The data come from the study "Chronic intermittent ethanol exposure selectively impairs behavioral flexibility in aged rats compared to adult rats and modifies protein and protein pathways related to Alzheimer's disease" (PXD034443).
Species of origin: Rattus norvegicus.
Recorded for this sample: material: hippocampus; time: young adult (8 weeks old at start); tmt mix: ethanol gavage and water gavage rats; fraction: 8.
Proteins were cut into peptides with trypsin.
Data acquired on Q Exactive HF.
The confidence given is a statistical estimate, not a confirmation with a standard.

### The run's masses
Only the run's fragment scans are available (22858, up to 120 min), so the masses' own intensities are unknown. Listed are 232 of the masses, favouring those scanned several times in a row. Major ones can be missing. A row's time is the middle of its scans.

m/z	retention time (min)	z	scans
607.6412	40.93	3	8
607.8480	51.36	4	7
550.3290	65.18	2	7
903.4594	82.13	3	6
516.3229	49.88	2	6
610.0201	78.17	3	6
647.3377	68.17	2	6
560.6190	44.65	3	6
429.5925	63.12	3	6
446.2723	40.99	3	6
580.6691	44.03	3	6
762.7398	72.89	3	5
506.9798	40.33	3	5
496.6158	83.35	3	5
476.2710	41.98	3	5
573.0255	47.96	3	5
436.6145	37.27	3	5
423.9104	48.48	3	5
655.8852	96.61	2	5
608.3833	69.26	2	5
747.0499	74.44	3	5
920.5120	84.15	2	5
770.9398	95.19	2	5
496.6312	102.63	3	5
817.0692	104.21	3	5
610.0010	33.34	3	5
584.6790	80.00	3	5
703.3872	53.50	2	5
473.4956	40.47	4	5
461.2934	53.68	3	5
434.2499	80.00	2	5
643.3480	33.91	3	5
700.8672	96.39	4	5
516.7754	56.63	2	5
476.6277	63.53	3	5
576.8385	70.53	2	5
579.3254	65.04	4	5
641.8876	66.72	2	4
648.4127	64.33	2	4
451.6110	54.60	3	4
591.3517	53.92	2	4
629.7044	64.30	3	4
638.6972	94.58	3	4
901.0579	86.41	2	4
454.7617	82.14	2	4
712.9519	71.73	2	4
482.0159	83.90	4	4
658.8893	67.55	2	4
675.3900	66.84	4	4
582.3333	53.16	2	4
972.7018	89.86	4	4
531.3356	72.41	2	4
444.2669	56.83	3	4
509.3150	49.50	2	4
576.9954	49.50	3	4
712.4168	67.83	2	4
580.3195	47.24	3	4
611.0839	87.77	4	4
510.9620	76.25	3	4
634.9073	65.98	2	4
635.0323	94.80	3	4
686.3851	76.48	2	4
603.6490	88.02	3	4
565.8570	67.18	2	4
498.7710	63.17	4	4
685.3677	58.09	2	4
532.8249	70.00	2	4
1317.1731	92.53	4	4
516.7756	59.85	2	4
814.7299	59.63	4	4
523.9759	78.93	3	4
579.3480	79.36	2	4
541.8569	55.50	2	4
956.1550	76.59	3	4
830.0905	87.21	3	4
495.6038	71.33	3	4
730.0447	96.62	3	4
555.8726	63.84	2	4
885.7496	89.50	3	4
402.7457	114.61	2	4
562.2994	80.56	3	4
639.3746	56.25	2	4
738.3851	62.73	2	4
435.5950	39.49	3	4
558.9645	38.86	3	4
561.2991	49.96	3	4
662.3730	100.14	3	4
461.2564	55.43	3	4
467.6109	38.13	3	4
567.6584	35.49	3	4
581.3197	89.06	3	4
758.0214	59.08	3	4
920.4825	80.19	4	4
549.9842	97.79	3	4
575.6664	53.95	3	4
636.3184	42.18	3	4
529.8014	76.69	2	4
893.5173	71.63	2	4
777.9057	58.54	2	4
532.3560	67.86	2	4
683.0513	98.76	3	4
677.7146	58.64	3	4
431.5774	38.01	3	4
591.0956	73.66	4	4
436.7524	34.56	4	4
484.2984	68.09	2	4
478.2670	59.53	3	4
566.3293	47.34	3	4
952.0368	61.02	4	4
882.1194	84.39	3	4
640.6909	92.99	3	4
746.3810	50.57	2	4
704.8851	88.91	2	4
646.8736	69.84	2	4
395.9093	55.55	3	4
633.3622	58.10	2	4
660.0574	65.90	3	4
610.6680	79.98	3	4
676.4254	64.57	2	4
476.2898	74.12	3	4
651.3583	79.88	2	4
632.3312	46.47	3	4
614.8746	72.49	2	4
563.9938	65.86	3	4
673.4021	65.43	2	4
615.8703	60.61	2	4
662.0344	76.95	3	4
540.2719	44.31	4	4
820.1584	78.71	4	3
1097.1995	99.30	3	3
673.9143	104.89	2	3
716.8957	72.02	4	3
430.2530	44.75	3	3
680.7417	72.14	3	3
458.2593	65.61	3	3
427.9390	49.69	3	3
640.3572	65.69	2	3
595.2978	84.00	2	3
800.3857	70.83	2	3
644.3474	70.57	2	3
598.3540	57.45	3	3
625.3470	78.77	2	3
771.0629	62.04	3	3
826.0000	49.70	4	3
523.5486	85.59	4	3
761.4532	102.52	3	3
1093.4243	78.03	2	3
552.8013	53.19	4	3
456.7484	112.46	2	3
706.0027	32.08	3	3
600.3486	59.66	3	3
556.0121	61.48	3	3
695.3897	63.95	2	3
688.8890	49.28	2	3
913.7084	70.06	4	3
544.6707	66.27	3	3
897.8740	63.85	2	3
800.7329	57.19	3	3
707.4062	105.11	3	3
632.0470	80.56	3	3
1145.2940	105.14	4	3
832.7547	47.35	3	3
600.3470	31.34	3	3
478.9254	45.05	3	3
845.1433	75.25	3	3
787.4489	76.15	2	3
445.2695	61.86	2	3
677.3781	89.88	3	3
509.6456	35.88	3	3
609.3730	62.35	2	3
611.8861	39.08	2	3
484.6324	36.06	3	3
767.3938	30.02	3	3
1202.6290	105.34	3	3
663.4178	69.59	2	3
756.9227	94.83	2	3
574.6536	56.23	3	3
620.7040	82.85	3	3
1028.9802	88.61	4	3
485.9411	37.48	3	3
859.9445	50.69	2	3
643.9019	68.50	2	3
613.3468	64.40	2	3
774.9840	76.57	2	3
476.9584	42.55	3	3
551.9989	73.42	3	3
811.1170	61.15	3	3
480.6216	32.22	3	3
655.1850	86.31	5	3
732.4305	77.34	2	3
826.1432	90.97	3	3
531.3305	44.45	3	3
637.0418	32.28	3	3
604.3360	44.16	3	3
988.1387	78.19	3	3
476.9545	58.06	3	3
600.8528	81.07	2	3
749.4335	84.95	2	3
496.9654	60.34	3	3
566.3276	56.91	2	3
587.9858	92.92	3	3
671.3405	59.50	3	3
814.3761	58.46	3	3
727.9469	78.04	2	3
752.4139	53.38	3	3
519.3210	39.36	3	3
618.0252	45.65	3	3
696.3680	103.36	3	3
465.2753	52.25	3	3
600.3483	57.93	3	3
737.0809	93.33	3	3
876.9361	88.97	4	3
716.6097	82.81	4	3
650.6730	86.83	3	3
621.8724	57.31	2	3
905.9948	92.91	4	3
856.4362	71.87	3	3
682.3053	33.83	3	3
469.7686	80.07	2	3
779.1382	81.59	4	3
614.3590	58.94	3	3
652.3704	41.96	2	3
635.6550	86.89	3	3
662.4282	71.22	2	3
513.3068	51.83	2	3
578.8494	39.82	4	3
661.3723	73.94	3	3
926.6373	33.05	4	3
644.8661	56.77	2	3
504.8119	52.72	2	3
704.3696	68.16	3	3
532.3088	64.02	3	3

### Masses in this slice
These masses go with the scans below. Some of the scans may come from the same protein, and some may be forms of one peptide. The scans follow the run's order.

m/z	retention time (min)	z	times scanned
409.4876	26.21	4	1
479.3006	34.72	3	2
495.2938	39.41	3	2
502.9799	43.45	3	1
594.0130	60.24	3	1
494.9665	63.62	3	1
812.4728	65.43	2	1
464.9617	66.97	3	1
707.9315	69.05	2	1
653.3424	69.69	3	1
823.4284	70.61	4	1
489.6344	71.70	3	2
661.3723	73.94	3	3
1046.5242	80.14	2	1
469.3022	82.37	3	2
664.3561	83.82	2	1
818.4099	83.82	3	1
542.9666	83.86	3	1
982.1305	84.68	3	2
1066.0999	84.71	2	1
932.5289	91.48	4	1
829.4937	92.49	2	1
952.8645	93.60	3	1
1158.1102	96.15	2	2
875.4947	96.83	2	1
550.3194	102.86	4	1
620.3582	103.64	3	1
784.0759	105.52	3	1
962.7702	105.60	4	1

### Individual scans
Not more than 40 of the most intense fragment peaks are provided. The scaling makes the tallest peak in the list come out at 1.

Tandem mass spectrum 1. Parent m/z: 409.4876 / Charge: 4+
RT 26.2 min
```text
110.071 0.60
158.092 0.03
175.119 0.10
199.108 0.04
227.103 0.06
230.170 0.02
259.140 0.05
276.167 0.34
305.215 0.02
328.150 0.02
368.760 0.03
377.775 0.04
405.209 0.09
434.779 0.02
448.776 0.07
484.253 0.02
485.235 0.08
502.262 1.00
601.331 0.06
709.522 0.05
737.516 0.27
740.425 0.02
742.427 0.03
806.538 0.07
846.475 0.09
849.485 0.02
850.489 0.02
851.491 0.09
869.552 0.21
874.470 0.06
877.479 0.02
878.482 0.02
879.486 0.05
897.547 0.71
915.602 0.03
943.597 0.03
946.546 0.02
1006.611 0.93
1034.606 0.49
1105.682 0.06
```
First choice: (tmtpro)-K(tmtpro)C(cam)HVPETR
Probability: 99%
Could also be: none found
From: Thimet oligopeptidase (Thop1, P24155)
Peak annotations: 110.071 imm H; 158.092 y1-NH3; 175.119 y1; 199.108 internal PE-CO; 227.103 internal PE; 259.140 y2-NH3; 276.167 y2; 305.215 whole tag; 328.150 internal PET; 405.209 y3; 484.253 y4-H2O; 485.235 y4-NH3; 502.262 y4; 601.331 y5; 709.522 a1; 737.516 b1; 869.552 a2; 897.547 b2; 1006.611 a3; 1034.606 b3

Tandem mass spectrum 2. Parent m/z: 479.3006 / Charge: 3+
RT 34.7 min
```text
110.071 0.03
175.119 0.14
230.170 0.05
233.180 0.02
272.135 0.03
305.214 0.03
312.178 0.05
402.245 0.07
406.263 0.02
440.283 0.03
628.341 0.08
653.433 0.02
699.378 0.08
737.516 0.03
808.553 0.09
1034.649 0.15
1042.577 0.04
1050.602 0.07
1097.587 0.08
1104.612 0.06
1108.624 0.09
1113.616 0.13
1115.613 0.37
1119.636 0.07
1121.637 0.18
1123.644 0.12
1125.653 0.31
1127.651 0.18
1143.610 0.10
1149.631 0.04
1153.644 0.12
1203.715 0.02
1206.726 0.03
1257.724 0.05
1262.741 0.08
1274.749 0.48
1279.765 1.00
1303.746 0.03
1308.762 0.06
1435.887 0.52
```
First choice: (tmtpro)-K(tmtpro)APEINR
Probability: 90%
Could also be: none found
From: Leucine carboxyl methyltransferase 1 (Lcmt1, Q6P4Z6)
Peak annotations: 175.119 y1; 272.135 y2-NH3; 305.214 whole tag; 402.245 y3; 628.341 y5; 699.378 y6; 737.516 b1; 808.553 b2; 1034.649 b4; 1435.887 precursor

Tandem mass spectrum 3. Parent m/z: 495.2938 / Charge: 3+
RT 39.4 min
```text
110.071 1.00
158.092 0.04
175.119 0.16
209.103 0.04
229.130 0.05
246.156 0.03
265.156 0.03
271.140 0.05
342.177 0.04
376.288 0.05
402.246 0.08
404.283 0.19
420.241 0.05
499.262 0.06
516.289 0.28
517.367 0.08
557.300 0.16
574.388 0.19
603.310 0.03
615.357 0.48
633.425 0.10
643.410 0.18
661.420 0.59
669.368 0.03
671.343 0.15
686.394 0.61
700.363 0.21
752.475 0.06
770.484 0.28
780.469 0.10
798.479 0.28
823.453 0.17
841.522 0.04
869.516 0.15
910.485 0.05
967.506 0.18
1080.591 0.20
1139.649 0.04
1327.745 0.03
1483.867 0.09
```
First choice: (tmtpro)-VIGSHAVNGVAR
Probability: 99%
Could also be: none found
From: Glycogen phosphorylase, brain form (Pygb, P53534)
Peak annotations: 110.071 imm H; 158.092 y1-NH3; 175.119 y1; 209.103 internal HA; 229.130 y2-NH3; 246.156 y2; 271.140 internal VNG; 342.177 internal AVNG; 376.288 a1; 402.246 y4; 404.283 b1; 499.262 y5-NH3; 516.289 y5; 517.367 b2; 574.388 b3; 615.357 y6; 633.425 a4; 643.410 b4-H2O; 661.420 b4; 669.368 y7-NH3; 686.394 y7; 770.484 a5; 780.469 b5-H2O; 798.479 b5; 823.453 y8; 841.522 a6; 869.516 b6; 910.485 y9; 967.506 y10; 1080.591 y11; 1139.649 b9; 1483.867 precursor

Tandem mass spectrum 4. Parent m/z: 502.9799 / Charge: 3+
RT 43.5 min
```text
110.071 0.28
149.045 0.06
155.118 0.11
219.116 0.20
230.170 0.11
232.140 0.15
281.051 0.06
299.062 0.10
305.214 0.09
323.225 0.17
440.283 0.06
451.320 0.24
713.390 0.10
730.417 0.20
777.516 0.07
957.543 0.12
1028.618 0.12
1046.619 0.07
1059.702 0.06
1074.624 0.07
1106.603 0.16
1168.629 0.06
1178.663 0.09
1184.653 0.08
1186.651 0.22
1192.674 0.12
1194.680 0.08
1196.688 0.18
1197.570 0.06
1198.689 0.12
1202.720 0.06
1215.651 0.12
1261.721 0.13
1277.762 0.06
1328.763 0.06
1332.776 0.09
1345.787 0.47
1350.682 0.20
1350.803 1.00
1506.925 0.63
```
First choice: (tmtpro)-RPGDLNVK(tmtpro)
Probability: 90%
Could also be: none found
From: SWI/SNF-related matrix-associated actin-dependent regulator of chromatin subfamily D member 2 (Smarcd2, O54772)
Peak annotations: 305.214 whole tag; 451.320 y1; 713.390 b4-NH3; 730.417 b4; 777.516 y4; 957.543 b6; 1046.619 y7; 1506.925 precursor

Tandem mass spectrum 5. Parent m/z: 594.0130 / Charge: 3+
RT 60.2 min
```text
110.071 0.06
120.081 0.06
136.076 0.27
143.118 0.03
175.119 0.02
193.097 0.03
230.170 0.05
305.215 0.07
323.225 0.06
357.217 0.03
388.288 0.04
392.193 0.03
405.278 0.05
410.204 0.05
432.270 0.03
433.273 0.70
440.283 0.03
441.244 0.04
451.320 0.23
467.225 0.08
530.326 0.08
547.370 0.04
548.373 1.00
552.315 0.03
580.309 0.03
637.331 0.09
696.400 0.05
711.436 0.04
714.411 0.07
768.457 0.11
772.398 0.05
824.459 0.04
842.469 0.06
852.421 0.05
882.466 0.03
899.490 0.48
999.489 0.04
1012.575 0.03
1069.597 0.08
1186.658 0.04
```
First choice: (tmtpro)-QPPSQGLGYPK(tmtpro)
Probability: 99%
Could also be: none found
From: Protein PRRC2A (Prrc2a, Q6MG48)
Peak annotations: 136.076 imm Y; 305.215 whole tag; 405.278 a1; 410.204 internal PPSQ; 433.273 b1; 451.320 y1; 467.225 internal PPSQG; 530.326 b2; 548.373 y2; 580.309 internal PPSQGL; 696.400 b4-H2O; 711.436 y3; 714.411 b4; 768.457 y4; 824.459 b5-H2O; 842.469 b5; 882.466 b6-NH3; 899.490 b6; 1012.575 b7; 1069.597 b8

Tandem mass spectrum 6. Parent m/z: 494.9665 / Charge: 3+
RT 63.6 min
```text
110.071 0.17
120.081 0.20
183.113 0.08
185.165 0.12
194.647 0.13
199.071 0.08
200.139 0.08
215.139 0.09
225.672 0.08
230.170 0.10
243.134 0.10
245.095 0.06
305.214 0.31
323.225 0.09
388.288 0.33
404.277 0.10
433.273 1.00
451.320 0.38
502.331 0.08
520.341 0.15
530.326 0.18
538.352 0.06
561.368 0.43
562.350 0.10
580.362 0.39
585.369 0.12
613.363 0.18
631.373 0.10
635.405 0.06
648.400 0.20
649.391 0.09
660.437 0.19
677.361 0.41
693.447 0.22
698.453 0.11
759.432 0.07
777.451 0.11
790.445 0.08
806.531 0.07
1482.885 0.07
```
First choice: (tmtpro)-QPM(ox)ILEK(tmtpro)
Probability: 99%
Could also be: none found
From: Elongation factor Tu, mitochondrial (Tufm, P85834)
Peak annotations: 215.139 internal LE-CO; 243.134 internal LE; 245.095 internal PM(ox); 305.214 whole tag; 433.273 b1; 451.320 y1; 502.331 a2; 530.326 b2; 562.350 y2-H2O; 580.362 y2; 613.363 b3-CH4SO; 677.361 b3; 693.447 y3; 790.445 b4; 806.531 y4; 1482.885 precursor

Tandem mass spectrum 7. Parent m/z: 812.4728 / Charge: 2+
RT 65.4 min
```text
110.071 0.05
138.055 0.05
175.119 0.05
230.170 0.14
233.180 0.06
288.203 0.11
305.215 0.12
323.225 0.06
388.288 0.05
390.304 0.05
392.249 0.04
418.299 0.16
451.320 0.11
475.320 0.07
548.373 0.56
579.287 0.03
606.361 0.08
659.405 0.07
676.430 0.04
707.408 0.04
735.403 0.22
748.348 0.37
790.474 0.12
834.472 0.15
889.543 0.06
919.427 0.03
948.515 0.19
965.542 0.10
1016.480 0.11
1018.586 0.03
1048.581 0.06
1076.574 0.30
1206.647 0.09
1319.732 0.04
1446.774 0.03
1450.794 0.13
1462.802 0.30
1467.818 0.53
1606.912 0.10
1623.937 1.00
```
First choice: (tmtpro)-LGMEVNQPK(tmtpro)
Probability: 99%
Could also be: none found
From: UPF2, regulator of nonsense mediated mRNA decay (Upf2, A0ABK0L3P4)
Peak annotations: 305.215 whole tag; 390.304 a1; 418.299 b1; 451.320 y1; 475.320 b2; 548.373 y2; 606.361 b3; 659.405 y3-NH3; 676.430 y3; 707.408 a4; 735.403 b4; 790.474 y4; 834.472 b5; 889.543 y5; 948.515 b6; 1018.586 y6; 1048.581 a7; 1076.574 b7; 1206.647 y8; 1623.937 precursor

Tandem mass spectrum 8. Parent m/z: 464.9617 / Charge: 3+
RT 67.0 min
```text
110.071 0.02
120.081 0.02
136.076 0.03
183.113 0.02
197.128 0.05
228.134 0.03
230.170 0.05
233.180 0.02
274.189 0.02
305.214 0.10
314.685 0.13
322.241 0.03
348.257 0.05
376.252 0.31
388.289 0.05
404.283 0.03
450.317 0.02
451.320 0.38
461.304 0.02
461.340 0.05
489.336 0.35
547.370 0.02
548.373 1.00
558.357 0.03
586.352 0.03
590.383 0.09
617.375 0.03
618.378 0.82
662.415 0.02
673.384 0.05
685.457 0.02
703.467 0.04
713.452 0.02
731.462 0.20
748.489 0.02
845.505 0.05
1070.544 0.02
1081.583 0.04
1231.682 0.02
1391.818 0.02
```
First choice: (tmtpro)-AIELNPK(tmtpro)
Probability: 99%
Could also be: none found
From: Regulator of microtubule dynamics protein 1 (Rmdn1, Q4G069)
Peak annotations: 228.134 internal LN; 305.214 whole tag; 348.257 a1; 376.252 b1; 451.320 y1; 461.340 a2; 489.336 b2; 548.373 y2; 590.383 a3; 618.378 b3; 662.415 y3; 703.467 a4; 713.452 b4-H2O; 731.462 b4; 845.505 b5

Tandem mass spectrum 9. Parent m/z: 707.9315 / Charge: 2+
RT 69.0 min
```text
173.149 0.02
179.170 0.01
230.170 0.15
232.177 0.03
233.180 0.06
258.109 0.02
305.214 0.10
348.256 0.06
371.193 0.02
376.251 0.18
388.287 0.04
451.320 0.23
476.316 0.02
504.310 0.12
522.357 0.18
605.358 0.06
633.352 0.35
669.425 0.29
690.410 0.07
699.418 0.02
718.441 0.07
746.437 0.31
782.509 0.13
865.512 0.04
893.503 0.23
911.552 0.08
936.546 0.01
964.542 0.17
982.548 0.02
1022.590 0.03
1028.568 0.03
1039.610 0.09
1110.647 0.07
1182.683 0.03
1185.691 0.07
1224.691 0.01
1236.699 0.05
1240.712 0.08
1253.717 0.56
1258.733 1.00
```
First choice: (tmtpro)-AQEIFAK(tmtpro)
Probability: 99%
Could also be: none found
From: Voltage-dependent calcium channel subunit alpha-2/delta-1 (Cacna2d1, P54290)
Peak annotations: 258.109 internal QE; 305.214 whole tag; 348.256 a1; 371.193 internal QEI; 376.251 b1; 451.320 y1; 476.316 a2; 504.310 b2; 522.357 y2; 605.358 a3; 633.352 b3; 669.425 y3; 699.418 precursor-NH3^2; 718.441 a4; 746.437 b4; 782.509 y4; 865.512 a5; 893.503 b5; 911.552 y5; 936.546 a6; 964.542 b6; 1022.590 y6-NH3; 1039.610 y6

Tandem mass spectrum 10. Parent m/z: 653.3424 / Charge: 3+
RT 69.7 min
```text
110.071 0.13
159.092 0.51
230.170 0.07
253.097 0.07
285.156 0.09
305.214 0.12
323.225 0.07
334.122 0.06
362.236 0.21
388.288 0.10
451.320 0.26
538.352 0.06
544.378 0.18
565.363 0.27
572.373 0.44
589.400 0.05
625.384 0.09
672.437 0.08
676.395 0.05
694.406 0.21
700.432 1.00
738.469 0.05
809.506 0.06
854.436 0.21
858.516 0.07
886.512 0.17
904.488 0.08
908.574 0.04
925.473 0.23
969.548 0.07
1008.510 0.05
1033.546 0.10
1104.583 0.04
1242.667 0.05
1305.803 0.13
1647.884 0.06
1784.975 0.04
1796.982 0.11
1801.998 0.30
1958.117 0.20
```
First choice: (tmtpro)-GPIQWM(ox)AC(cam)ENK(tmtpro)
Probability: 99%
Could also be: none found
From: Voltage-dependent calcium channel subunit alpha-2/delta-1 (Cacna2d1, P54290)
Peak annotations: 159.092 imm W; 305.214 whole tag; 334.122 internal WM(ox); 362.236 b1; 451.320 y1; 544.378 a3; 565.363 y2; 572.373 b3; 672.437 a4; 676.395 y3-H2O; 694.406 y3; 700.432 b4; 854.436 y4; 858.516 a5; 886.512 b5; 925.473 y5; 969.548 b6-CH4SO; 1008.510 y6-CH4SO; 1033.546 b6; 1104.583 b7

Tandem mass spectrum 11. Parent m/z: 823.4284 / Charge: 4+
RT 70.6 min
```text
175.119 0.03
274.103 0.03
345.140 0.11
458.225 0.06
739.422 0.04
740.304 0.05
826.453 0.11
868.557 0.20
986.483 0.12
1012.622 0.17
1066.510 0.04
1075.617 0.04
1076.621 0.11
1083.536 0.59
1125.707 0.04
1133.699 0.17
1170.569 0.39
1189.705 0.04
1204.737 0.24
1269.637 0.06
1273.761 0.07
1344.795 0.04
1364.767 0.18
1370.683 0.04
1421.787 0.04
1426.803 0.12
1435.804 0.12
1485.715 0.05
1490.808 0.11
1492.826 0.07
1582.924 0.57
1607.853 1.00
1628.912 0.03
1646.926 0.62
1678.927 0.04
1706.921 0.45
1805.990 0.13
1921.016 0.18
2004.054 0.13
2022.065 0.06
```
First choice: (tmtpro)-MK(tmtpro)PPAAC(cam)AGDVVDTVSPC(cam)STVNHLR
Probability: 99%
Could also be: none found
From: Thimet oligopeptidase (Thop1, P24155)
Peak annotations: 175.119 y1; 739.422 y6; 826.453 y7; 868.557 b2; 986.483 y8; 1066.510 y9-NH3; 1083.536 y9; 1133.699 b5; 1170.569 y10; 1204.737 b6; 1269.637 y11; 1364.767 b7; 1370.683 y12; 1435.804 b8; 1485.715 y13; 1492.826 b9; 1607.853 b10; 1678.927 a11; 1706.921 b11; 1805.990 b12; 1921.016 b13; 2004.054 b14-H2O; 2022.065 b14

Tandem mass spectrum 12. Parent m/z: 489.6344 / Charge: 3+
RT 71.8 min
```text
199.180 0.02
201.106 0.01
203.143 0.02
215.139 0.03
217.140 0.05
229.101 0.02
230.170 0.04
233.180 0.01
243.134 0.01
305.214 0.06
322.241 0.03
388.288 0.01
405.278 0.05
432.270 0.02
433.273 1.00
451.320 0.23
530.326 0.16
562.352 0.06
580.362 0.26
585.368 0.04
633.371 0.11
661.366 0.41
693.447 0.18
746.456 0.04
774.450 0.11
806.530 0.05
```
Against scan 6, this peptide measures about 16.00 Da lighter. Shared peaks include scan 6's b1, b2, y1, y2, y3 and y4. Shifted by that mass: that scan's b3 to 661.366, b4 to 774.450.
First choice: (tmtpro)-QPMILEK(tmtpro)
Probability: 99%
Could also be: none found
From: Elongation factor Tu, mitochondrial (Tufm, P85834)
Peak annotations: 201.106 internal PM-CO; 215.139 internal LE-CO; 229.101 internal PM; 243.134 internal LE; 305.214 whole tag; 405.278 a1; 433.273 b1; 451.320 y1; 530.326 b2; 562.352 y2-H2O; 580.362 y2; 633.371 a3; 661.366 b3; 693.447 y3; 746.456 a4; 774.450 b4; 806.530 y4

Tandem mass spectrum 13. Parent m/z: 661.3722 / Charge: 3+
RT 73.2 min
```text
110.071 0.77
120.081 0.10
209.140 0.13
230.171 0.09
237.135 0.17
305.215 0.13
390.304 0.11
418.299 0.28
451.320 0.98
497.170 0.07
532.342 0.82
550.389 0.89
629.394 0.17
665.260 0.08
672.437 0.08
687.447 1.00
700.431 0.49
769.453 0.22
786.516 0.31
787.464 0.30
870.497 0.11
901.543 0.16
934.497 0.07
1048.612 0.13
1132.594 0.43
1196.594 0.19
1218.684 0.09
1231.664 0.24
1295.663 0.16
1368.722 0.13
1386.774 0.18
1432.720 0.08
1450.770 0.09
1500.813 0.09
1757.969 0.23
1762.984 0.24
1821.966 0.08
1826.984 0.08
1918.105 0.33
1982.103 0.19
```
First choice: (tmtpro)-INPASM(ox)FDVHVK(tmtpro)
Probability: 99%
Could also be: none found
From: a variant or close relative of Glycogen phosphorylase, brain form (Pygb, P53534)
Peak annotations: 110.071 imm H; 120.081 imm F; 209.140 internal VH-CO; 237.135 internal VH; 305.215 whole tag; 390.304 a1; 418.299 b1; 451.320 y1; 497.170 internal SM(ox)FD; 532.342 b2; 550.389 y2; 629.394 b3; 665.260 internal PASM(ox)FD; 672.437 a4; 687.447 y3; 700.431 b4; 769.453 b5-H2O; 786.516 y4; 787.464 b5; 870.497 b6-CH4SO; 901.543 y5; 934.497 b6; 1048.612 y6; 1132.594 b8-CH4SO; 1196.594 b8; 1218.684 y8-CH4SO; 1231.664 b9-CH4SO; 1295.663 b9; 1368.722 b10-CH4SO; 1386.774 y10-CH4SO; 1432.720 b10; 1450.770 y10; 1500.813 y11-CH4SO; 1982.103 precursor

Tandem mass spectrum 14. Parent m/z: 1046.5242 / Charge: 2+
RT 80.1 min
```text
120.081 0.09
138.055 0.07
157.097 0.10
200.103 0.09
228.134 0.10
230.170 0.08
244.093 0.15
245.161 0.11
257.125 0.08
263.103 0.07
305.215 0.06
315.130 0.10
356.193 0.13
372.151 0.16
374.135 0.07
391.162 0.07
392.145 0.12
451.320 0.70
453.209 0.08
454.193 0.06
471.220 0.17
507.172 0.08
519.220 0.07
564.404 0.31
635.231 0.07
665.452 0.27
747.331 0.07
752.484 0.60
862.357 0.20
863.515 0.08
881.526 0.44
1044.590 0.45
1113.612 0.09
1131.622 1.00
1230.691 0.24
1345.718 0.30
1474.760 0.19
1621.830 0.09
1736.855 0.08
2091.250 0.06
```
First choice: VGAQDFEDVSYESTLK(tmtpro)
Probability: 99%
Could also be: none found
From: Thimet oligopeptidase (Thop1, P24155)
Peak annotations: 120.081 imm F; 157.097 b2; 200.103 internal AQ; 228.134 b3; 244.093 internal QD; 257.125 internal GAQ; 263.103 internal DF; 305.215 whole tag; 315.130 internal AQD; 356.193 b4; 372.151 internal GAQD; 374.135 internal DFE-H2O; 391.162 internal QDF; 392.145 internal DFE; 451.320 y1; 453.209 b5-H2O; 454.193 b5-NH3; 471.220 b5; 507.172 internal DFED; 564.404 y2; 665.452 y3; 747.331 b7; 752.484 y4; 862.357 b8; 863.515 y5-H2O; 881.526 y5; 1044.590 y6; 1113.612 y7-H2O; 1131.622 y7; 1230.691 y8; 1345.718 y9; 1474.760 y10; 1621.830 y11; 1736.855 y12

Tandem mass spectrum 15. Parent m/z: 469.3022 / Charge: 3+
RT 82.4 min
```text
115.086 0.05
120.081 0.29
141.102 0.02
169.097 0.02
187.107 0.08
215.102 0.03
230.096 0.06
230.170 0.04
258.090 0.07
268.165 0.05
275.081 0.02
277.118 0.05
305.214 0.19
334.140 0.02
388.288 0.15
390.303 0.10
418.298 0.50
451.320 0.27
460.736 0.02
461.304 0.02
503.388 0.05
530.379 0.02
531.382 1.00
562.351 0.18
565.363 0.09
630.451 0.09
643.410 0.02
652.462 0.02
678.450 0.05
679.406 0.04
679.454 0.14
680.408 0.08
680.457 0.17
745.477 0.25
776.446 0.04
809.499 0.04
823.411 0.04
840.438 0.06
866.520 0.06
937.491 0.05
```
First choice: (tmtpro)-ILVDVE(-h2o)K(tmtpro)
Probability: 90%
Could also be: none found
From: Glycogen phosphorylase, brain form (Pygb, P53534)
Peak annotations: 187.107 internal VD-CO; 215.102 internal VD; 305.214 whole tag; 390.303 a1; 418.298 b1; 451.320 y1; 503.388 a2; 531.382 b2; 562.351 y2; 630.451 b3; 643.410 y3-H2O; 745.477 b4; 776.446 y4

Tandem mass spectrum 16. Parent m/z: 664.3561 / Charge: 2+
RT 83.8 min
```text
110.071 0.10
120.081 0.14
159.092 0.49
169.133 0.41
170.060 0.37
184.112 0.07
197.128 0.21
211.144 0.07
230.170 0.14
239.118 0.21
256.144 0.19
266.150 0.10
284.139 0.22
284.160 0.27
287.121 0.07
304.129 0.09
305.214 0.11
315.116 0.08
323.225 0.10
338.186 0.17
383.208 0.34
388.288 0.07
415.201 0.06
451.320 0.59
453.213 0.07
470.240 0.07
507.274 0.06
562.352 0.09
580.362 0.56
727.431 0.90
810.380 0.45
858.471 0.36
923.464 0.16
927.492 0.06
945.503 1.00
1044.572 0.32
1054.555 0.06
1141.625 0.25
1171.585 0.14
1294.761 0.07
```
First choice: WPVSMFEK(tmtpro)
Probability: 99%
Could also be: none found
From: Glycogen phosphorylase, brain form (Pygb, P53534)
Peak annotations: 120.081 imm F; 159.092 imm W; 169.133 internal PV-CO; 197.128 internal PV; 256.144 a2; 266.150 internal PVS-H2O; 284.139 b2; 284.160 internal PVS; 305.214 whole tag; 383.208 b3; 415.201 internal PVSM; 451.320 y1; 470.240 b4; 562.352 y2-H2O; 580.362 y2; 727.431 y3; 858.471 y4; 927.492 y5-H2O; 945.503 y5; 1044.572 y6; 1141.625 y7

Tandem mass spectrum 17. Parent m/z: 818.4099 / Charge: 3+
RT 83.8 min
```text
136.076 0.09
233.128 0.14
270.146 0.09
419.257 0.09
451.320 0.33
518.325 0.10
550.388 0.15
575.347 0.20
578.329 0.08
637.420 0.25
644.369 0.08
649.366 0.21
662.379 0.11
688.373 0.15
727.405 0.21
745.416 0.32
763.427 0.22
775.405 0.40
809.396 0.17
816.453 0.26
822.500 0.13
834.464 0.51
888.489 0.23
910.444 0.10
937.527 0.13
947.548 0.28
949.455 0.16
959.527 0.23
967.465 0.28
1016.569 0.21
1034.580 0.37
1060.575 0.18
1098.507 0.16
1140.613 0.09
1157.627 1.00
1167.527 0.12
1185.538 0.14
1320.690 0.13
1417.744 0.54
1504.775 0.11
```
First choice: (tmtpro)-C(cam)LAC(cam)TGMSMSLDGQSVK(tmtpro)
Probability: 99%
Could also be: none found
From: Disks large-associated protein 3 (Dlgap3, P97838)
Peak annotations: 451.320 y1; 550.388 y2; 578.329 b2; 637.420 y3; 649.366 b3; 809.396 b4; 822.500 y5; 910.444 b5; 937.527 y6; 949.455 b6-H2O; 967.465 b6; 1098.507 b7; 1167.527 b8-H2O; 1185.538 b8

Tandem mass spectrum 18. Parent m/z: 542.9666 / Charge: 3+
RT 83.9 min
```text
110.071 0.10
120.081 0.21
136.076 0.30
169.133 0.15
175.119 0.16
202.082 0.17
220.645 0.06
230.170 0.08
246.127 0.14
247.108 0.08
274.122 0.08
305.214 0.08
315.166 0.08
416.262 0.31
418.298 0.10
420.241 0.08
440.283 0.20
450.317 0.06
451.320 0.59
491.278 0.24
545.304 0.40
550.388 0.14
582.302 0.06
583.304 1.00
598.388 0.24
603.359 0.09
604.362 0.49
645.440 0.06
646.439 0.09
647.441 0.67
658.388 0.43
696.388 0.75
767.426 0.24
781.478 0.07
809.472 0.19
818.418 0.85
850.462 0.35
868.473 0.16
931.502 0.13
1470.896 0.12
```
First choice: (tmtpro)-YDLLC(cam)LEGLAR
Probability: 99%
Could also be: none found
From: Phenylalanine--tRNA ligase beta subunit (Farsb, Q68FT7)
Peak annotations: 136.076 imm Y; 175.119 y1; 246.127 internal LC(cam)-CO; 274.122 internal LC(cam); 305.214 whole tag; 416.262 y4; 440.283 a1; 545.304 y5; 583.304 b2; 658.388 y6; 696.388 b3; 781.478 a4; 809.472 b4; 818.418 y7; 931.502 y8

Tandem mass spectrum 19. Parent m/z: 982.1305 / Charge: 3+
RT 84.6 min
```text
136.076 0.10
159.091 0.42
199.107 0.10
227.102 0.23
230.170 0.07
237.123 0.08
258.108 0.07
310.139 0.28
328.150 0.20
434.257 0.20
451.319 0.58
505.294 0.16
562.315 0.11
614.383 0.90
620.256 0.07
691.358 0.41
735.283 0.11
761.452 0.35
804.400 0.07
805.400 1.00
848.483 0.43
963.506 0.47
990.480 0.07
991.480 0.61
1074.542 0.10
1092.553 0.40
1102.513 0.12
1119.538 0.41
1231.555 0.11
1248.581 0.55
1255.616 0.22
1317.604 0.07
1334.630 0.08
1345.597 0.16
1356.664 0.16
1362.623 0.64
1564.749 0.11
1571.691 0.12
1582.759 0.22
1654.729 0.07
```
First choice: (tmtpro)-EAGENWQENPETYEDSFYK(tmtpro)
Probability: 99%
Could also be: none found
From: Voltage-dependent calcium channel subunit alpha-2/delta-1 (Cacna2d1, P54290)
Peak annotations: 136.076 imm Y; 159.091 imm W; 199.107 internal PE-CO; 227.102 internal PE; 258.108 internal QE; 310.139 internal PET-H2O; 328.150 internal PET; 434.257 b1; 451.319 y1; 505.294 b2; 562.315 b3; 614.383 y2; 620.256 internal PETYE; 691.358 b4; 735.283 internal PETYED; 761.452 y3; 805.400 b5; 848.483 y4; 963.506 y5; 991.480 b6; 1074.542 y6-H2O; 1092.553 y6; 1102.513 b7-NH3; 1119.538 b7; 1231.555 b8-NH3; 1248.581 b8; 1255.616 y7; 1334.630 a9; 1345.597 b9-NH3; 1356.664 y8; 1362.623 b9; 1564.749 y10-H2O; 1571.691 b11-NH3; 1582.759 y10

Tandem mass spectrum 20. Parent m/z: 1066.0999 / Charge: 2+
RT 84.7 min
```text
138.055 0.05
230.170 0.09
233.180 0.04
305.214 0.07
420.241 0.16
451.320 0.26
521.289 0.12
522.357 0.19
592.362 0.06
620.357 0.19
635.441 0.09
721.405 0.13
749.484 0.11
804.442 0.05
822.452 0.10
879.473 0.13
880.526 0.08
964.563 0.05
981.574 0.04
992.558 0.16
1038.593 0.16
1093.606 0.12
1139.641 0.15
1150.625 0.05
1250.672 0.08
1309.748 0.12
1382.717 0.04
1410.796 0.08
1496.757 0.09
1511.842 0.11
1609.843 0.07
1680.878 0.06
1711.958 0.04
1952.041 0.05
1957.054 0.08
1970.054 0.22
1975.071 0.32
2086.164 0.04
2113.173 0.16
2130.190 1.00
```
First choice: (tmtpro)-DTVTTGLTGTMNLAK(tmtpro)
Probability: 99%
Could also be: none found
From: Perilipin 4 (Plin4, M0R7S5)
Peak annotations: 305.214 whole tag; 420.241 b1; 451.320 y1; 521.289 b2; 522.357 y2; 592.362 a3; 620.357 b3; 635.441 y3; 721.405 b4; 749.484 y4; 804.442 b5-H2O; 822.452 b5; 879.473 b6; 880.526 y5; 964.563 a7; 981.574 y6; 992.558 b7; 1038.593 y7; 1093.606 b8; 1139.641 y8; 1150.625 b9; 1309.748 y10; 1382.717 b11; 1410.796 y11; 1496.757 b12; 1511.842 y12; 1609.843 b13; 1680.878 b14; 1711.958 y14

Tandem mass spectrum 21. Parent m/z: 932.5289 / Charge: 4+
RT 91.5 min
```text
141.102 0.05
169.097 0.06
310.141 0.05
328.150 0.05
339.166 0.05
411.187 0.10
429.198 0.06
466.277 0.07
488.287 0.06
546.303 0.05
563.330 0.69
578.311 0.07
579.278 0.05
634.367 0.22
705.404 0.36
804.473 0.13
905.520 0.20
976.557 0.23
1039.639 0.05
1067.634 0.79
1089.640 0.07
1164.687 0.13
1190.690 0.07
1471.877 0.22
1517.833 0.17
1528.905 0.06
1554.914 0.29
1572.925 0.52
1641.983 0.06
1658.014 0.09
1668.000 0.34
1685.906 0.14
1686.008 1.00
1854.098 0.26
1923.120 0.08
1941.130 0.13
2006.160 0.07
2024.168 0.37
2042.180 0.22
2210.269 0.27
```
First choice: (tmtpro)-GTDGK(tmtpro)PPPLTLPASTPAPTETLATVAAPPPPR
Probability: 99%
Could also be: none found
From: Protein PRRC2A (Prrc2a, Q6MG48)
Peak annotations: 141.102 internal PA-CO; 169.097 internal PA; 310.141 internal PTE-H2O; 328.150 internal PTE; 429.198 internal PTET; 466.277 y4; 546.303 y5-NH3; 563.330 y5; 578.311 b3; 634.367 y6; 705.404 y7; 804.473 y8; 905.520 y9; 976.557 y10; 1039.639 a5; 1067.634 b5; 1089.640 y11; 1164.687 b6; 1190.690 y12; 1471.877 b9; 1517.833 y15; 1554.914 b10-H2O; 1572.925 b10; 1658.014 a11; 1668.000 b11-H2O; 1686.008 b11; 1854.098 b13; 1923.120 b14-H2O; 1941.130 b14; 2024.168 b15-H2O; 2042.180 b15; 2210.269 b17

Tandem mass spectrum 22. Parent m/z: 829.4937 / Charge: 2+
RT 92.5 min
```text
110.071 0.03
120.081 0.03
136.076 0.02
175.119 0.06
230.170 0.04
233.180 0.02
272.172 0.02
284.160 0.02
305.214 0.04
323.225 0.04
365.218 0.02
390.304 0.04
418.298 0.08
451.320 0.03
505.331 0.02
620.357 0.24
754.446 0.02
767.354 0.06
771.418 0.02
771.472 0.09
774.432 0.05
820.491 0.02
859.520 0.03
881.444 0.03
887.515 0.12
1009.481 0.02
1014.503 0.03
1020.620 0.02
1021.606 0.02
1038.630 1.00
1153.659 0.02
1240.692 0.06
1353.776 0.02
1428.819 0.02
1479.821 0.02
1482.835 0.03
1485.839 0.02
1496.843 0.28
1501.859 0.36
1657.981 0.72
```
First choice: (tmtpro)-LSDPGIPVSVLTR
Probability: 99%
Could also be: none found
From: Tyrosine-protein kinase (Jak1, A6JRN2)
Peak annotations: 175.119 y1; 284.160 internal PVS; 305.214 whole tag; 365.218 internal PGIP; 390.304 a1; 418.298 b1; 505.331 b2; 620.357 b3; 754.446 y7-NH3; 771.472 y7; 774.432 b5; 820.491 precursor-H2O^2; 859.520 a6; 887.515 b6; 1020.620 y10-H2O; 1021.606 y10-NH3; 1038.630 y10; 1153.659 y11; 1240.692 y12; 1657.981 precursor

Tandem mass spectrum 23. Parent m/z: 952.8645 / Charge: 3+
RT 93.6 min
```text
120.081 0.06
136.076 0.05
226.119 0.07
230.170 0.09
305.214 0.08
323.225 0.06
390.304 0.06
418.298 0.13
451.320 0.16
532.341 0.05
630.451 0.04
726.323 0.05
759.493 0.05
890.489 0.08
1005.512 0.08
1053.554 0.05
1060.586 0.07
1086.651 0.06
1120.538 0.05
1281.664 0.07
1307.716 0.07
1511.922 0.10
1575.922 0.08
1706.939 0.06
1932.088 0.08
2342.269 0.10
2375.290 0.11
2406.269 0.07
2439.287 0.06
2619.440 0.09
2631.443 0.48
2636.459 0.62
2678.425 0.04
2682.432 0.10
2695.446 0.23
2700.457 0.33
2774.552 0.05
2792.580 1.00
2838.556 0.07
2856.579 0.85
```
First choice: (tmtpro)-INTQEYLDVLGRPM(ox)VLAGDK(tmtpro)
Probability: 90%
Could also be: none found
From: Voltage-dependent calcium channel subunit alpha-2/delta-1 (Cacna2d1, P54290)
Peak annotations: 136.076 imm Y; 305.214 whole tag; 390.304 a1; 418.298 b1; 451.320 y1; 532.341 b2; 890.489 b5; 1053.554 b6; 1086.651 y8-CH4SO; 1281.664 b8; 1511.922 y12-CH4SO; 1575.922 y12; 1706.939 b12; 2342.269 b19-CH4SO; 2375.290 y19-CH4SO; 2406.269 b19; 2439.287 y19; 2856.579 precursor

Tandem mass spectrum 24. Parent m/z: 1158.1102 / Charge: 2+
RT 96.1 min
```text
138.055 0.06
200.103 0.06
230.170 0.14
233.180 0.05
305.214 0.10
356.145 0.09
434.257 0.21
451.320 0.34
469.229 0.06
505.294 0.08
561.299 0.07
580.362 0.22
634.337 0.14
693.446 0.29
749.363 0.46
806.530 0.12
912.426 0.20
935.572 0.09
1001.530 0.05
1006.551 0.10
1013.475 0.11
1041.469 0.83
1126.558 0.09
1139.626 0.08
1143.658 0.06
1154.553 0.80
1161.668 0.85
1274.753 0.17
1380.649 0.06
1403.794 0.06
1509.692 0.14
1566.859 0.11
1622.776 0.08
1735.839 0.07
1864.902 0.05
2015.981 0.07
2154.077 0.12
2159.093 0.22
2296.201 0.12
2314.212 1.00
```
First choice: (tmtpro)-EAEDYELPEEILEK(tmtpro)
Probability: 99%
Could also be: none found
From: Disks large-associated protein 3 (Dlgap3, P97838)
Peak annotations: 305.214 whole tag; 356.145 internal PEE; 434.257 b1; 451.320 y1; 469.229 internal ELPE; 505.294 b2; 580.362 y2; 634.337 b3; 693.446 y3; 749.363 b4; 806.530 y4; 912.426 b5; 935.572 y5; 1013.475 a6; 1041.469 b6; 1126.558 a7; 1143.658 y7-H2O; 1154.553 b7; 1161.668 y7; 1274.753 y8; 1380.649 b9; 1403.794 y9; 1509.692 b10; 1566.859 y10; 1622.776 b11; 1864.902 b13

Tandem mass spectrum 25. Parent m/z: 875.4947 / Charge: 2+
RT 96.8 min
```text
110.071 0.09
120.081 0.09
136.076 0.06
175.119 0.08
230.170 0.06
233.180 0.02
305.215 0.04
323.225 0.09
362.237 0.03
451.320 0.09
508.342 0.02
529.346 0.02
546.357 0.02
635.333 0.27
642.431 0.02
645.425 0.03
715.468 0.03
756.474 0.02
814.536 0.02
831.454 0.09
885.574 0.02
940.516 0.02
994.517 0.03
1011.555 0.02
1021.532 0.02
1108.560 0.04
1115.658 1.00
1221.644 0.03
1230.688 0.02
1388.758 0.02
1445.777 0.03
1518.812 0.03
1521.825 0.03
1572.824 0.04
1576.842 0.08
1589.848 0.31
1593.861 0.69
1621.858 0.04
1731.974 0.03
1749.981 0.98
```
First choice: (tmtpro)-GGTDPVYNIGALLR
Probability: 99%
Could also be: none found
From: Syntabulin (Sybu, A0A8I6A508)
Peak annotations: 136.076 imm Y; 175.119 y1; 305.215 whole tag; 362.237 b1; 529.346 y5; 635.333 b4; 642.431 y6; 756.474 y7; 831.454 b6; 994.517 b7; 1108.560 b8; 1115.658 y10; 1221.644 b9; 1230.688 y11; 1388.758 y13; 1749.981 precursor

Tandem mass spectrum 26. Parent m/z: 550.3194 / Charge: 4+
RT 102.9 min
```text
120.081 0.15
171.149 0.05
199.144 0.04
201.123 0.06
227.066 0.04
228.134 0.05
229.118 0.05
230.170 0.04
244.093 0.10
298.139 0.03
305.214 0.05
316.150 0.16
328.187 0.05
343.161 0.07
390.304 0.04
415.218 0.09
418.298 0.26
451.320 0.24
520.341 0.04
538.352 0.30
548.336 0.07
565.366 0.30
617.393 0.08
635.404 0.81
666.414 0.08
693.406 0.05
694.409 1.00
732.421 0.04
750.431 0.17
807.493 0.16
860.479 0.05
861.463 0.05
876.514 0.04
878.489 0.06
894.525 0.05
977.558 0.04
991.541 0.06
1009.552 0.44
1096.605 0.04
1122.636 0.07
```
First choice: (tmtpro)-LFEISDIVVQDPSK(tmtpro)
Probability: 99%
Could also be: none found
From: Phenylalanine--tRNA ligase beta subunit (Farsb, Q68FT7)
Peak annotations: 120.081 imm F; 171.149 internal VV-CO; 199.144 internal VV; 201.123 internal IS; 228.134 internal VQ; 229.118 internal DI; 244.093 internal QD; 298.139 internal ISD-H2O; 305.214 whole tag; 316.150 internal ISD; 328.187 internal DIV; 343.161 internal VQD; 390.304 a1; 415.218 internal SDIV; 418.298 b1; 451.320 y1; 520.341 y2-H2O; 538.352 y2; 565.366 b2; 617.393 y3-H2O; 635.404 y3; 666.414 a3; 694.409 b3; 732.421 y4-H2O; 750.431 y4; 807.493 b4; 860.479 y5-H2O; 861.463 y5-NH3; 876.514 b5-H2O; 878.489 y5; 894.525 b5; 977.558 y6; 991.541 b6-H2O; 1009.552 b6; 1122.636 b7

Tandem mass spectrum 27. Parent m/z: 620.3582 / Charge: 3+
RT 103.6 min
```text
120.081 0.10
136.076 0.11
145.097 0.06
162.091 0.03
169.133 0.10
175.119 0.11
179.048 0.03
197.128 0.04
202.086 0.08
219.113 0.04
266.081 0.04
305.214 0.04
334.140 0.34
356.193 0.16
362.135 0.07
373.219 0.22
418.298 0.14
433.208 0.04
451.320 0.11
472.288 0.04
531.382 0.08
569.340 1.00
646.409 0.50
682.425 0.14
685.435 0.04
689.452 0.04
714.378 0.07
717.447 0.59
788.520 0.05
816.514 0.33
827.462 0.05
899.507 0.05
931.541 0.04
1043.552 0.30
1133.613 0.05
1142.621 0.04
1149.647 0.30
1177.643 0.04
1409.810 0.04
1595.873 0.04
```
First choice: (tmtpro)-LLDAVDT(-h2o)YIPVPTR
Probability: 85%
Could also be: none found
From: Elongation factor Tu, mitochondrial (Tufm, P85834)
Peak annotations: 136.076 imm Y; 169.133 internal PV-CO; 175.119 y1; 197.128 internal PV; 305.214 whole tag; 356.193 y3-NH3; 362.135 internal DT(-h2o)Y; 373.219 y3; 418.298 b1; 472.288 y4; 531.382 b2; 569.340 y5; 646.409 b3; 682.425 y6; 689.452 a4; 717.447 b4; 788.520 a5; 816.514 b5; 931.541 b6; 1043.552 y9; 1142.621 y10; 1149.647 a8; 1177.643 b8

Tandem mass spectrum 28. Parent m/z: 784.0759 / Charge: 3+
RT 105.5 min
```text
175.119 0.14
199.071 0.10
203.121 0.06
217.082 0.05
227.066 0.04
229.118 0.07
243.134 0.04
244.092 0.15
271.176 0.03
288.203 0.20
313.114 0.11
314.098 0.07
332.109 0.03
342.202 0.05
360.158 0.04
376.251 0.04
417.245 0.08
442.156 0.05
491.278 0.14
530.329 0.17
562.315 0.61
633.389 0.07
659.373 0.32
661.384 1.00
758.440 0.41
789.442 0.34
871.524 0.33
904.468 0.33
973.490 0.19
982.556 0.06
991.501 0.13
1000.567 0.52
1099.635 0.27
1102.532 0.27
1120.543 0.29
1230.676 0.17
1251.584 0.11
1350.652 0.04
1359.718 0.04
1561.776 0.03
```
First choice: (tmtpro)-ADAVQDSEMVELVELEIR
Probability: 99%
Could also be: none found
From: Elongation factor Tu, mitochondrial (Tufm, P85834)
Peak annotations: 175.119 y1; 199.071 internal SE-H2O; 217.082 internal SE; 229.118 internal VE; 243.134 internal EL; 244.092 internal QD; 271.176 y2-NH3; 288.203 y2; 314.098 internal DSE-H2O; 332.109 internal DSE; 342.202 internal VEL; 360.158 internal EMV; 376.251 b1; 417.245 y3; 491.278 b2; 530.329 y4; 562.315 b3; 633.389 a4; 659.373 y5; 661.384 b4; 758.440 y6; 789.442 b5; 871.524 y7; 904.468 b6; 973.490 b7-H2O; 982.556 y8-H2O; 991.501 b7; 1000.567 y8; 1099.635 y9; 1102.532 b8-H2O; 1120.543 b8; 1230.676 y10; 1251.584 b9; 1350.652 b10; 1359.718 y11; 1561.776 y13

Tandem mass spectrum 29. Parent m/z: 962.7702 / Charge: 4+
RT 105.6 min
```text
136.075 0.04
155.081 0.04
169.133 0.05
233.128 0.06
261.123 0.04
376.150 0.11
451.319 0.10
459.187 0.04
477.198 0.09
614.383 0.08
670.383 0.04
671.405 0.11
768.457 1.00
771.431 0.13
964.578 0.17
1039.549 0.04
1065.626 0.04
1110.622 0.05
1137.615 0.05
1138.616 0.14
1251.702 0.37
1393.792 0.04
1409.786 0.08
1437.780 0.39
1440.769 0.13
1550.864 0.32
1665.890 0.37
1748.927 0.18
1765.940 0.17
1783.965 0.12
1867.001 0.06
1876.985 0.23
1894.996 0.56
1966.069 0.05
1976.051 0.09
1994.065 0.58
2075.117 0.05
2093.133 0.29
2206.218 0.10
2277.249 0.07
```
First choice: (tmtpro)-VEHTPNGVLWLDTQVVLAMPYDTPVPGYK(tmtpro)
Probability: 99%
Could also be: none found
From: Glycogen phosphorylase, brain form (Pygb, P53534)
Peak annotations: 136.075 imm Y; 155.081 internal PG; 233.128 internal PY-CO; 261.123 internal PY; 376.150 internal PYD; 451.319 y1; 477.198 internal PYDT; 614.383 y2; 670.383 b3; 671.405 y3; 768.457 y4; 771.431 b4; 964.578 y6; 1039.549 b7; 1065.626 y7; 1110.622 a8; 1138.616 b8; 1251.702 b9; 1409.786 a10; 1437.780 b10; 1440.769 y10; 1550.864 b11; 1665.890 b12; 1748.927 b13-H2O; 1867.001 a14; 1876.985 b14-H2O; 1894.996 b14; 1966.069 a15; 1976.051 b15-H2O; 1994.065 b15; 2075.117 b16-H2O; 2093.133 b16; 2206.218 b17; 2277.249 b18

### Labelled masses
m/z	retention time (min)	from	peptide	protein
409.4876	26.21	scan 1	(tmtpro)-K(tmtpro)C(cam)HVPETR	Thop1
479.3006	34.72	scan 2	(tmtpro)-K(tmtpro)APEINR	Lcmt1
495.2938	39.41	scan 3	(tmtpro)-VIGSHAVNGVAR	Pygb
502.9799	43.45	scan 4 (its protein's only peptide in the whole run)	(tmtpro)-RPGDLNVK(tmtpro)	Smarcd2 (rests on one peptide)
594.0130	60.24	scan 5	(tmtpro)-QPPSQGLGYPK(tmtpro)	Prrc2a
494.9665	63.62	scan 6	(tmtpro)-QPM(ox)ILEK(tmtpro)	Tufm
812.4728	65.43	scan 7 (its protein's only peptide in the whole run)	(tmtpro)-LGMEVNQPK(tmtpro)	Upf2 (rests on one peptide)
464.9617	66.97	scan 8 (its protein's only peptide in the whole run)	(tmtpro)-AIELNPK(tmtpro)	Rmdn1 (rests on one peptide)
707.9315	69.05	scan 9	(tmtpro)-AQEIFAK(tmtpro)	Cacna2d1
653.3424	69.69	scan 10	(tmtpro)-GPIQWM(ox)AC(cam)ENK(tmtpro)	Cacna2d1
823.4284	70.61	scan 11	(tmtpro)-MK(tmtpro)PPAAC(cam)AGDVVDTVSPC(cam)STVNHLR	Thop1
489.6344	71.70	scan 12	(tmtpro)-QPMILEK(tmtpro)	Tufm
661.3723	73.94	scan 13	(tmtpro)-INPASM(ox)FDVHVK(tmtpro)	a variant or close relative of Pygb
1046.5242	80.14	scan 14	VGAQDFEDVSYESTLK(tmtpro)	Thop1
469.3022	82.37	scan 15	(tmtpro)-ILVDVE(-h2o)K(tmtpro)	Pygb
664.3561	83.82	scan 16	WPVSMFEK(tmtpro)	Pygb
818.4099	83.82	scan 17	(tmtpro)-C(cam)LAC(cam)TGMSMSLDGQSVK(tmtpro)	Dlgap3
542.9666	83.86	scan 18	(tmtpro)-YDLLC(cam)LEGLAR	Farsb
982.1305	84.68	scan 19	(tmtpro)-EAGENWQENPETYEDSFYK(tmtpro)	Cacna2d1
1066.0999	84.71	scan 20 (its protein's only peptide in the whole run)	(tmtpro)-DTVTTGLTGTMNLAK(tmtpro)	Plin4 (rests on one peptide)
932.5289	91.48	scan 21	(tmtpro)-GTDGK(tmtpro)PPPLTLPASTPAPTETLATVAAPPPPR	Prrc2a
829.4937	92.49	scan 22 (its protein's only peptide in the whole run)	(tmtpro)-LSDPGIPVSVLTR	Jak1 (rests on one peptide)
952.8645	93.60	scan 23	(tmtpro)-INTQEYLDVLGRPM(ox)VLAGDK(tmtpro)	Cacna2d1
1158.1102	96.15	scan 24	(tmtpro)-EAEDYELPEEILEK(tmtpro)	Dlgap3
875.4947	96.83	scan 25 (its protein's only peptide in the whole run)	(tmtpro)-GGTDPVYNIGALLR	Sybu (rests on one peptide)
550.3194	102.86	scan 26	(tmtpro)-LFEISDIVVQDPSK(tmtpro)	Farsb
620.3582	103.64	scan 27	(tmtpro)-LLDAVDT(-h2o)YIPVPTR	Tufm
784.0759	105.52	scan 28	(tmtpro)-ADAVQDSEMVELVELEIR	Tufm
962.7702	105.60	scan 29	(tmtpro)-VEHTPNGVLWLDTQVVLAMPYDTPVPGYK(tmtpro)	Pygb

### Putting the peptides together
- Scans 1, 11 and 14: 3 peptides of Thimet oligopeptidase (Thop1, P24155). These scans cover residues 1-25, 51-66 and 230-237 of its 687 residues.
- Scans 3, 13, 15, 16 and 29: 5 peptides of Glycogen phosphorylase, brain form (Pygb, P53534) or of its close relatives.
- Scans 5 and 21: 2 peptides of Protein PRRC2A (Prrc2a, Q6MG48). These scans cover residues 627-637 and 1270-1301 of its 2161 residues.
- Scans 6, 12, 27 and 28: 3 peptides of Elongation factor Tu, mitochondrial (Tufm, P85834). These scans cover residues 183-200, 239-252 and 412-418 of its 452 residues.
- Scans 9, 10, 19 and 23: 4 peptides of Voltage-dependent calcium channel subunit alpha-2/delta-1 (Cacna2d1, P54290). These scans cover residues 368-374, 396-406, 420-439 and 735-753 of its 1091 residues.
- Scans 17 and 24: 2 peptides of Disks large-associated protein 3 (Dlgap3, P97838). These scans cover residues 310-326 and 817-830 of its 977 residues.
- Scans 18 and 26: 2 peptides of Phenylalanine--tRNA ligase beta subunit (Farsb, Q68FT7). These scans cover residues 72-82 and 474-487 of its 589 residues.